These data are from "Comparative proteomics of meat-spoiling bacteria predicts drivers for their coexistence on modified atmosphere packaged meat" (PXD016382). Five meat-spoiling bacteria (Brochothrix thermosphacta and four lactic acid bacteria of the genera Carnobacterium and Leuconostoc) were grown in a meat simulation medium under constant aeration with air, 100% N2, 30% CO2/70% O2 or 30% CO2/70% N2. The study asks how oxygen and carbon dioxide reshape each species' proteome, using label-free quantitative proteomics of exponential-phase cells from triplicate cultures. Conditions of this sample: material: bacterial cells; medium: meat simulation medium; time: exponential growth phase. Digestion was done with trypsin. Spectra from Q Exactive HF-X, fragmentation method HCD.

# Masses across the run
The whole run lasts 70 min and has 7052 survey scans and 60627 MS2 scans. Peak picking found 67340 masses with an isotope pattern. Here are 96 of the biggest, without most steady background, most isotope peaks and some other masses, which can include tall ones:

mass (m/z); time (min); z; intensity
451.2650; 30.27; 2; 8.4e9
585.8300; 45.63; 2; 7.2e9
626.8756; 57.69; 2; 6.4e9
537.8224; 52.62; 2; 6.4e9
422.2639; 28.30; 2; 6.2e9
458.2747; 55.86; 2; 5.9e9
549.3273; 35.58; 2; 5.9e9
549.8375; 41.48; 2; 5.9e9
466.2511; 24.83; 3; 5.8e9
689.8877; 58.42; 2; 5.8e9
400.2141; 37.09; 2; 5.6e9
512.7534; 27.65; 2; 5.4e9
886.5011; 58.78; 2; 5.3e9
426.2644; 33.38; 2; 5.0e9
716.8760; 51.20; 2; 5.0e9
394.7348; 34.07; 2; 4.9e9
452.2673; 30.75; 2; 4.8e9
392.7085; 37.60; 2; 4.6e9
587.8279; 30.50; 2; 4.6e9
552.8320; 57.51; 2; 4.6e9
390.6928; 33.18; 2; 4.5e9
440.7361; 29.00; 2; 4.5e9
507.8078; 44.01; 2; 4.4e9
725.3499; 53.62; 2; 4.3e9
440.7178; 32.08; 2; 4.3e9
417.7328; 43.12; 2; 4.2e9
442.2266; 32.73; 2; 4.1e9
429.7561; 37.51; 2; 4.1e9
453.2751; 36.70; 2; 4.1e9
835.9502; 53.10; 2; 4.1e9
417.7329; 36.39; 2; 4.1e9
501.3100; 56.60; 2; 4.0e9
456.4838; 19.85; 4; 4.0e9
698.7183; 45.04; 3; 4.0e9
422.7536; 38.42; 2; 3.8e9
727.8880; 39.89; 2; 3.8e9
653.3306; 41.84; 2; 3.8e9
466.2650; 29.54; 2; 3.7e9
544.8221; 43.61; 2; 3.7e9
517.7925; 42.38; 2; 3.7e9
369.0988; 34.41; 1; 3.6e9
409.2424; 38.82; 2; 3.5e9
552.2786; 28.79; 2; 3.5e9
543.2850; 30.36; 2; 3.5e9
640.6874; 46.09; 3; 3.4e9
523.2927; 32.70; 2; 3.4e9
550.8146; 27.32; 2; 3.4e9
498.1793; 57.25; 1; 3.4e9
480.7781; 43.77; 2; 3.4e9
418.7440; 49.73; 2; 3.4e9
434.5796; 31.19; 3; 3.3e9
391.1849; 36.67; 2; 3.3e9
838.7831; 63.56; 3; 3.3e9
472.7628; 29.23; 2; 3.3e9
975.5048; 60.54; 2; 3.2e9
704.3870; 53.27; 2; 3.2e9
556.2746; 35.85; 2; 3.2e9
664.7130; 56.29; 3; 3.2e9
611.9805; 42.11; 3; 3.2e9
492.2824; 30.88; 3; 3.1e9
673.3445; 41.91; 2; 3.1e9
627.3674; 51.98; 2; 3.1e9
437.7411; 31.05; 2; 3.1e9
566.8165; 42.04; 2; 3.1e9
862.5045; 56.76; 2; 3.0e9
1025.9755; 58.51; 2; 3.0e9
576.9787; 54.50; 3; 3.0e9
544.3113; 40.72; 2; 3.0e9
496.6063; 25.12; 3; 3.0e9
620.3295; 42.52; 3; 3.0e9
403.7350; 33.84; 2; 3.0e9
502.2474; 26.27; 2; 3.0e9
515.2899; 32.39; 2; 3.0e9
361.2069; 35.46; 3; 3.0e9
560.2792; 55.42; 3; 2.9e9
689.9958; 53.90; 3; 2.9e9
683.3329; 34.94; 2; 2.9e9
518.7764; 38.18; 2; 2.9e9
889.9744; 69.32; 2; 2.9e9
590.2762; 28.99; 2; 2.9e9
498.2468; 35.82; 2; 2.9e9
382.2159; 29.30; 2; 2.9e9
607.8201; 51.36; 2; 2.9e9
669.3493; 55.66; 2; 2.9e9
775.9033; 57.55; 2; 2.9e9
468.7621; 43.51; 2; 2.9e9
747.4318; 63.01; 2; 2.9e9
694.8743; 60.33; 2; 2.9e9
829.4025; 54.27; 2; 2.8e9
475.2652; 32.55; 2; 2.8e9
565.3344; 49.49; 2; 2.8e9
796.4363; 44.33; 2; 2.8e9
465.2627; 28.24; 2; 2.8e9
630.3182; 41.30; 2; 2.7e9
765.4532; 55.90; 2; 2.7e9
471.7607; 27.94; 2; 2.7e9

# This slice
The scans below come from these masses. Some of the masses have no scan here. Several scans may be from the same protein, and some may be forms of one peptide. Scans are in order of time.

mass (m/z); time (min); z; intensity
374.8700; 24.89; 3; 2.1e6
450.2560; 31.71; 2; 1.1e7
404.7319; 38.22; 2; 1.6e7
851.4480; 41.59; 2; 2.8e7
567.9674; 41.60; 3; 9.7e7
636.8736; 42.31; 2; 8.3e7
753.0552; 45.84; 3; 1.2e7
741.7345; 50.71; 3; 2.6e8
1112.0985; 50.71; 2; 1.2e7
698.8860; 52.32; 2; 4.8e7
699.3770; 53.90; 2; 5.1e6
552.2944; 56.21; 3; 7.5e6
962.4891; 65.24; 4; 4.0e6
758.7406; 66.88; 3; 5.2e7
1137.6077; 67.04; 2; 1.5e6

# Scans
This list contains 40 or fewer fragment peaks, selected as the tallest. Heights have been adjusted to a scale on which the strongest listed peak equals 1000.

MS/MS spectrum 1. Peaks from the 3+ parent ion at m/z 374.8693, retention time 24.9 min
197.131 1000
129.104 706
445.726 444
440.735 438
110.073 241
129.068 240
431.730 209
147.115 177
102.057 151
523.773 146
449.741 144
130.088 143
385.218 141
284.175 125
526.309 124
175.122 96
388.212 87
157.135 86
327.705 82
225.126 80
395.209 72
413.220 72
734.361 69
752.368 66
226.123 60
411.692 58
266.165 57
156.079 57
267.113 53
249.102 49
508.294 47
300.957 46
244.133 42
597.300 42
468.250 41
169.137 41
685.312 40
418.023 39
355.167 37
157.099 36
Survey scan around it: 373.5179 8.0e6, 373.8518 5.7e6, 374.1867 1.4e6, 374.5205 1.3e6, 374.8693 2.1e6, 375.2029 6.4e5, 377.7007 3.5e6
Call: unidentified

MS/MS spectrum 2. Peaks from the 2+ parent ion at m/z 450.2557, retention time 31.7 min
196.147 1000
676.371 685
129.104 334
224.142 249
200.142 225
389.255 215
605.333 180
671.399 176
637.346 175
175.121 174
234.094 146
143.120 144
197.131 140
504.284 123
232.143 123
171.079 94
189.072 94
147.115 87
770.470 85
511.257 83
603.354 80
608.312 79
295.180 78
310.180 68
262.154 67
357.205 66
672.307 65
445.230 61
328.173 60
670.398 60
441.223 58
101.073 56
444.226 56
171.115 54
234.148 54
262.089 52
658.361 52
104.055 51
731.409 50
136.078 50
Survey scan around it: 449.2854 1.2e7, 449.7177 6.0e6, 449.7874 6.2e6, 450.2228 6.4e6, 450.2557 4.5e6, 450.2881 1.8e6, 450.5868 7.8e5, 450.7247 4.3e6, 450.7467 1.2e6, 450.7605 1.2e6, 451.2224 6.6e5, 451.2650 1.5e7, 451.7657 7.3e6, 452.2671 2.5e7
Call: none found

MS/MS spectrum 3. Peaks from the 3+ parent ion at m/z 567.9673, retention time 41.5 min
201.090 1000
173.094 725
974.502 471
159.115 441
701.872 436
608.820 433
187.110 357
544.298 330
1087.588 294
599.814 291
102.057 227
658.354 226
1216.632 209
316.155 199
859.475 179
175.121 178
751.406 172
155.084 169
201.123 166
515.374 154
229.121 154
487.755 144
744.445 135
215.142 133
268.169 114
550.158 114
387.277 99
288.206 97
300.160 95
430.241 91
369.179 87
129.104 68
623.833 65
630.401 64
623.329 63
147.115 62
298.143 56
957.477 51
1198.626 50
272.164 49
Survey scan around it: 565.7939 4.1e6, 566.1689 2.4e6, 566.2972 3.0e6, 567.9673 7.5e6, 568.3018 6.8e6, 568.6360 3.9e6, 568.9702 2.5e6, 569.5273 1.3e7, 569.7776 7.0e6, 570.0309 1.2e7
Call: AEVSVELDDNDKVIR, probability 99%
Explained peaks:
* 175.121 = y1+
* 288.206 = y2+
* 387.277 = y3+
* 515.374 = y4+
* 630.401 = y5+
* 744.445 = y6+
* 859.475 = y7+
* 430.241 = y7++
* 974.502 = y8+
* 487.755 = y8++
* 1087.588 = y9+
* 544.298 = y9++
* 1216.632 = y10+
* 608.820 = y10++
* 658.354 = y11++
* 701.872 = y12++
* 751.406 = y13++
* 201.090 = b2+
* 300.160 = b3+
* 957.477 = y8-NH3+
* 1198.626 = y10-H2O+
* 599.814 = y10-H2O++
* 369.179 = b4-H2O+
* 173.094 = a2+
* 272.164 = a3+
* 159.115 = internal VS-CO
* 187.110 = internal VS
* 229.121 = internal EV
* 298.143 = internal EVS-H2O
* 316.155 = internal EVS
* 102.057 = E immonium

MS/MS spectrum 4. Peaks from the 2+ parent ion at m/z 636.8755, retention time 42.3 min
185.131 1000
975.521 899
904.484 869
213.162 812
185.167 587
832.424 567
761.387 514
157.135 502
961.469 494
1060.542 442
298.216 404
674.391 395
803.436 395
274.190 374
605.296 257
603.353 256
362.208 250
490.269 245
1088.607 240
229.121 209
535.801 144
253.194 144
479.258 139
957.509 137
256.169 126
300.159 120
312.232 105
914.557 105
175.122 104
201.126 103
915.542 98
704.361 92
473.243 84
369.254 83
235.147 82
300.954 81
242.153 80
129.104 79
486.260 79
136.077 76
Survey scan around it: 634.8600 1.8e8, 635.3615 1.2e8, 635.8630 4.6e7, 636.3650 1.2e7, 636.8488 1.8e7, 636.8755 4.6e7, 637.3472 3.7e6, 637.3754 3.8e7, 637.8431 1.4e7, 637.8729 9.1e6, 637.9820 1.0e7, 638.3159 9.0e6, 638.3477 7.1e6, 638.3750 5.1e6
Call: LAIATEAIQSGAK, probability 90%
Explained peaks:
* 362.208 = y4+
* 490.269 = y5+
* 603.353 = y6+
* 674.391 = y7+
* 803.436 = y8+
* 904.484 = y9+
* 975.521 = y10+
* 1088.607 = y11+
* 185.131 = b2+
* 298.216 = b3+
* 369.254 = b4+
* 129.104 = y1-H2O+
* 201.126 = y2-NH3+
* 473.243 = y5-NH3+
* 957.509 = y10-H2O+
* 479.258 = y10-H2O++
* 535.801 = y11-H2O++
* 157.135 = a2+
* 242.153 = internal IQ
* 256.169 = internal AIA
Probably mixed in: VLVEAGVSEDVR (2+), giving y1+ 175.122, b2+ 213.162, y2+ 274.190, b3+ 312.232, y5+ 605.296, y6+ 704.361, y7+ 761.387, y8+ 832.424, y9+ 961.469, y10+ 1060.542

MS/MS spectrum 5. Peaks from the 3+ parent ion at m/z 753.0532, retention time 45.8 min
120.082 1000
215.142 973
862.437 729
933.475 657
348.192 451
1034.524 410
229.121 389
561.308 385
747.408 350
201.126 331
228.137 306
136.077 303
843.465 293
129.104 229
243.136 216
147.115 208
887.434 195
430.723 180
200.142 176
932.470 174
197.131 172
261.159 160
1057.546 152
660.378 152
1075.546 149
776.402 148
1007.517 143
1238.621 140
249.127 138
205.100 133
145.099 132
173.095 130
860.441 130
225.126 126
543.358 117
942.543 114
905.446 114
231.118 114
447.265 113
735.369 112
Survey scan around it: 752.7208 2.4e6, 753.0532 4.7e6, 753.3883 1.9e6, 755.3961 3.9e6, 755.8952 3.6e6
Call: EIGYNKAELGFTADSVNVSNK as its M+1 isotope, probability 99%
Explained peaks:
* 147.115 = y1+
* 261.159 = y2+
* 348.192 = y3+
* 447.265 = y4+
* 561.308 = y5+
* 660.378 = y6+
* 747.408 = y7+
* 862.437 = y8+
* 933.475 = y9+
* 1034.524 = y10+
* 1238.621 = y12+
* 1007.517 = y19++
* 243.136 = b2+
* 776.402 = b7+
* 905.446 = b8+
* 1075.546 = b10+
* 129.104 = y1-H2O+
* 225.126 = b2-H2O+
* 887.434 = b8-H2O+
* 1057.546 = b10-H2O+
* 215.142 = a2+
* 145.099 = internal TA-CO
* 173.095 = internal TA
* 200.142 = internal KA
* 205.100 = internal GF
* 249.127 = internal FT
* 120.082 = F immonium
* 136.077 = Y immonium

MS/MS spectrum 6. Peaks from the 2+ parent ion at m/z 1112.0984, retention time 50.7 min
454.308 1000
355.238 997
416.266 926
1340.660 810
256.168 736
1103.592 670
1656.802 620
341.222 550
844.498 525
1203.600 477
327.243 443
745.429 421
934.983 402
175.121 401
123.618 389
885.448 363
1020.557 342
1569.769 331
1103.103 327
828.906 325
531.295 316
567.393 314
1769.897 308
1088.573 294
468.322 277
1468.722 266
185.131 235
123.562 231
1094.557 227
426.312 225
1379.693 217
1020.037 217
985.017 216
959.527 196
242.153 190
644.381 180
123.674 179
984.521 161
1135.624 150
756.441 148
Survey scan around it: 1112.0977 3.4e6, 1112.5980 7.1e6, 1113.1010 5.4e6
Call: IAAVVLSTQHDEDVTLDQLR, probability 99%
Explained peaks:
* 175.121 = y1+
* 416.266 = y3+
* 531.295 = y4+
* 644.381 = y5+
* 745.429 = y6+
* 844.498 = y7+
* 959.527 = y8+
* 1088.573 = y9+
* 1203.600 = y10+
* 1340.660 = y11+
* 1468.722 = y12+
* 1569.769 = y13+
* 1656.802 = y14+
* 828.906 = y14++
* 1769.897 = y15+
* 885.448 = y15++
* 934.983 = y16++
* 984.521 = y17++
* 1020.037 = y18++
* 185.131 = b2+
* 256.168 = b3+
* 355.238 = b4+
* 454.308 = b5+
* 567.393 = b6+
* 1135.624 = b11+
* 1379.693 = b13+
* 327.243 = a4+
* 426.312 = a5+
* 1103.103 = precursor-H2O++
* 1103.592 = precursor-NH3++
* 242.153 = internal QL
* 341.222 = internal AAVV
* 985.017 = y17++ isotope

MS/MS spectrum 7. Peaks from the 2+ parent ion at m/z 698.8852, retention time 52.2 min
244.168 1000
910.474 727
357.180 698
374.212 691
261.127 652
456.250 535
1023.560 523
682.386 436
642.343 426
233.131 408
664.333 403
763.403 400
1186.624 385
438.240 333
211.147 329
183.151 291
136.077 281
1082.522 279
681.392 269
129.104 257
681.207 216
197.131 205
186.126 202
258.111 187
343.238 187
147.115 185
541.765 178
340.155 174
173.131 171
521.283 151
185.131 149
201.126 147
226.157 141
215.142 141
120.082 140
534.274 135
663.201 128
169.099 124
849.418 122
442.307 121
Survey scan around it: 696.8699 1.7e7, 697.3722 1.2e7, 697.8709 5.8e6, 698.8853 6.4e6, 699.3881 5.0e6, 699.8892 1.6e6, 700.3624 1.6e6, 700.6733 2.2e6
Call: IPYLFVTNNSTK, probability 99%
Explained peaks:
* 147.115 = y1+
* 664.333 = y6+
* 763.403 = y7+
* 910.474 = y8+
* 1023.560 = y9+
* 1186.624 = y10+
* 642.343 = y11++
* 211.147 = b2+
* 374.212 = b3+
* 129.104 = y1-H2O+
* 183.151 = a2+
* 521.283 = internal PYLF
* 120.082 = F immonium
* 136.077 = Y immonium

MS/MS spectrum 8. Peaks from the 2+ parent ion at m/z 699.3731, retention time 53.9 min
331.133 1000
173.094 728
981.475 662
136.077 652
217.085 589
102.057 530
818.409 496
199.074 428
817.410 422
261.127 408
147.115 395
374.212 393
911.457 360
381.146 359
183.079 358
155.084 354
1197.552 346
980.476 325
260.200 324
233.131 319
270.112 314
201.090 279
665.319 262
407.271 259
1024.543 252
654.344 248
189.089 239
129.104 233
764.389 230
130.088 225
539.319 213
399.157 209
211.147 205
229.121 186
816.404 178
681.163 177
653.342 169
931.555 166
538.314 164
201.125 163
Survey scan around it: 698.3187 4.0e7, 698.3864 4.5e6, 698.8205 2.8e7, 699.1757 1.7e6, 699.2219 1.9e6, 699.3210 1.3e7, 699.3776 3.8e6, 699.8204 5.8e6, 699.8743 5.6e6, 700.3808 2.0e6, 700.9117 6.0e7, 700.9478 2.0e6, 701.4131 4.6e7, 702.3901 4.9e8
Call: IPYLFVTN[+0.9840]NSTK, probability 45%; else IPYLFVTNN[+0.9840]STK, probability 40%
The fragments leave the site open.
Explained peaks, taking the likeliest candidate:
* 147.115 = y1+
* 665.319 = y6+
* 764.389 = y7+
* 911.457 = y8+
* 1024.543 = y9+
* 211.147 = b2+
* 374.212 = b3+
* 129.104 = y1-H2O+
* 130.088 = y1-NH3+
* 136.077 = Y immonium

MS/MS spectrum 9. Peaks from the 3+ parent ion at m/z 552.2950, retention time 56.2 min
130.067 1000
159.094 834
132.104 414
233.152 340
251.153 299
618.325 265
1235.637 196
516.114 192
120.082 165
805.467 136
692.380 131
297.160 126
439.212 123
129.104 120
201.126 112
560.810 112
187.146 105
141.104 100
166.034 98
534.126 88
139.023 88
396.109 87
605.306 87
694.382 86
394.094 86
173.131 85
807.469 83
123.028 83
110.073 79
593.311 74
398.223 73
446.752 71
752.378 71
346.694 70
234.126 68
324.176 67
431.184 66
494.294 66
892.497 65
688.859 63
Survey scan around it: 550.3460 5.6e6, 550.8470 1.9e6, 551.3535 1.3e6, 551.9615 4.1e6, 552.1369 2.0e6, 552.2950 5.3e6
Call: KPTHEVLSLDDWTI as its M+1 isotope, probability 99%
Explained peaks:
* 132.104 = y1+
* 233.152 = y2+
* 593.311 = b5+
* 297.160 = b5++
* 692.380 = b6+
* 346.694 = b6++
* 805.467 = b7+
* 892.497 = b8+
* 446.752 = b8++
* 560.810 = b10++
* 1235.637 = b11+
* 618.325 = b11++
* 494.294 = b9-H2O++
* 173.131 = internal LS-CO
* 201.126 = internal LS
* 431.184 = internal SLDD
* 110.073 = H immonium
* 159.094 = W immonium

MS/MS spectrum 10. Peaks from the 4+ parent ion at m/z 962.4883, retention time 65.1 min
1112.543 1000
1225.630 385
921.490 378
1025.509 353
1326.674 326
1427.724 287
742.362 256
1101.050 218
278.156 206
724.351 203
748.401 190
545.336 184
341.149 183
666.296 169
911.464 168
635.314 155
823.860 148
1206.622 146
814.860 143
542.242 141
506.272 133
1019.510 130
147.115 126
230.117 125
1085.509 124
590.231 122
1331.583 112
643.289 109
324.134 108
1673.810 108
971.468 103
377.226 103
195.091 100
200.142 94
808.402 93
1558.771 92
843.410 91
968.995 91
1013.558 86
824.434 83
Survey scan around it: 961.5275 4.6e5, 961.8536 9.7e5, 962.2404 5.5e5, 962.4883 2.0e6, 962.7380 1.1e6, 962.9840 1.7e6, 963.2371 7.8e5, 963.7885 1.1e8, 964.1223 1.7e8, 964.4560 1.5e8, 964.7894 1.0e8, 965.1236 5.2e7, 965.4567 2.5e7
Call: NLTINHDIPTSPDQVYTSAMATADYLSLHMPLSTK as its M+1 isotope, probability 90%
Explained peaks:
* 147.115 = y1+
* 545.336 = y5+
* 1013.558 = y9+
* 824.434 = y15++
* 968.995 = y18++
* 1019.510 = y19++
* 1101.050 = y20++
* 808.402 = b7+
* 921.490 = b8+
* 1206.622 = b11+
* 1025.509 = b19-H2O++
* 200.142 = a2+
* 341.149 = internal PDQ

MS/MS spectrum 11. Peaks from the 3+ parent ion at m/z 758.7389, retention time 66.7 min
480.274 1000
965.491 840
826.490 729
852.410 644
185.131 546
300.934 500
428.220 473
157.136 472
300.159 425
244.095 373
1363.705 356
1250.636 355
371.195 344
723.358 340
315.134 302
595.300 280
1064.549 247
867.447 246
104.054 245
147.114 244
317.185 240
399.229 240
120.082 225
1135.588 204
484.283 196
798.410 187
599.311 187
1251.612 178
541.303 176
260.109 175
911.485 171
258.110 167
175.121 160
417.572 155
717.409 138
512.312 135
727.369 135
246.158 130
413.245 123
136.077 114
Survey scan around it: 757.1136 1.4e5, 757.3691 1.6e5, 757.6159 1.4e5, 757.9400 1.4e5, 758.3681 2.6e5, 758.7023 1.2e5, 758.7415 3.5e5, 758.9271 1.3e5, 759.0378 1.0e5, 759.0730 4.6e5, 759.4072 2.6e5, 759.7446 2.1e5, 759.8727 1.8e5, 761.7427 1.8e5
Call: IADQIADAILDAVLEQDPHAR, probability 99%
Explained peaks:
* 175.121 = y1+
* 246.158 = y2+
* 480.274 = y4+
* 595.300 = y5+
* 723.358 = y6+
* 852.410 = y7+
* 965.491 = y8+
* 1064.549 = y9+
* 1135.588 = y10+
* 1250.636 = y11+
* 1363.705 = y12+
* 867.447 = y16++
* 185.131 = b2+
* 300.159 = b3+
* 428.220 = b4+
* 541.303 = b5+
* 727.369 = b7+
* 798.410 = b8+
* 911.485 = b9+
* 157.136 = a2+
* 244.095 = internal DQ
* 258.110 = internal EQ
* 315.134 = internal ADQ
* 371.195 = internal LEQ
* 399.229 = internal LDAV
* 413.245 = internal DAIL

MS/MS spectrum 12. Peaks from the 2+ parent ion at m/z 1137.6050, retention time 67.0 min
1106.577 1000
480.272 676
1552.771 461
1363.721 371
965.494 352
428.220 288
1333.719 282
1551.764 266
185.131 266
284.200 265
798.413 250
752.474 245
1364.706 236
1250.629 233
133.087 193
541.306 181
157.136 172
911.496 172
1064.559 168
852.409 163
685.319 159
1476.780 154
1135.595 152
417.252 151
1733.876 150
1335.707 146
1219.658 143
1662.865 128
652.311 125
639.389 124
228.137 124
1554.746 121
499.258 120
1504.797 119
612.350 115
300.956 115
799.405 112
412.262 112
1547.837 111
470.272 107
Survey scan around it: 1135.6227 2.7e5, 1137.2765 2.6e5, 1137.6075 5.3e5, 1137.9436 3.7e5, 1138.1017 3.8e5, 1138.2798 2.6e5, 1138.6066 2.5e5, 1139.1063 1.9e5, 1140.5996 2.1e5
The same neutral mass as scan 11, at another charge and at about the same time. The peaks in common include that scan's b9+, y4+, y7+, y8+, y9+, y10+, y11+ and y12+.
Call: IADQIADAILDAVLEQDPHAR, probability 99%
Explained peaks:
* 480.272 = y4+
* 852.409 = y7+
* 965.494 = y8+
* 1064.559 = y9+
* 1135.595 = y10+
* 1250.629 = y11+
* 1363.721 = y12+
* 1547.837 = y14+
* 1662.865 = y15+
* 185.131 = b2+
* 428.220 = b4+
* 541.306 = b5+
* 612.350 = b6+
* 798.413 = b8+
* 911.496 = b9+
* 157.136 = a2+
* 284.200 = internal AVL

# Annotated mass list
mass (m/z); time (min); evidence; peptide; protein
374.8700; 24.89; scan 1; not assigned; -
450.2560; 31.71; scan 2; not assigned; -
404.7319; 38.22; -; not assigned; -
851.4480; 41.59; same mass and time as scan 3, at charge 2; AEVSVELDDNDKVIR; metK
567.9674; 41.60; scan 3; AEVSVELDDNDKVIR; metK
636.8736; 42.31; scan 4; LAIATEAIQSGAK; Acid sugar phosphatase (A0AB35FWK0)
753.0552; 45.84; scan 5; EIGYNKAELGFTADSVNVSNK as its M+1 isotope; metK
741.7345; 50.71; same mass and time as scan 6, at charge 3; IAAVVLSTQHDEDVTLDQLR; metK
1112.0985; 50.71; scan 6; IAAVVLSTQHDEDVTLDQLR; metK
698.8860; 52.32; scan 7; IPYLFVTNNSTK; Acid sugar phosphatase (A0AB35FWK0)
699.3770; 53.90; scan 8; IPYLFVTN[+0.9840]NSTK (site uncertain); Acid sugar phosphatase (A0AB35FWK0)
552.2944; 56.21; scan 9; KPTHEVLSLDDWTI as its M+1 isotope; Acid sugar phosphatase (A0AB35FWK0)
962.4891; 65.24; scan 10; NLTINHDIPTSPDQVYTSAMATADYLSLHMPLSTK as its M+1 isotope; Acid sugar phosphatase (A0AB35FWK0)
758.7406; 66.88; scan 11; IADQIADAILDAVLEQDPHAR; metK
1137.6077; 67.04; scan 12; IADQIADAILDAVLEQDPHAR; metK

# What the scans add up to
- Scans 3, 5, 6, 11 and 12: 4 peptides of S-adenosylmethionine synthase (metK, A0AB35G1F3). These scans cover residues 18-38, 74-94 and 168-202 of its 385 residues.
- Scans 4, 7, 8, 9 and 10: 4 peptides of Acid sugar phosphatase (KII88_00075, A0AB35FWK0). These scans cover residues 37-48, 56-90, 132-144 and 244-257 of its 257 residues.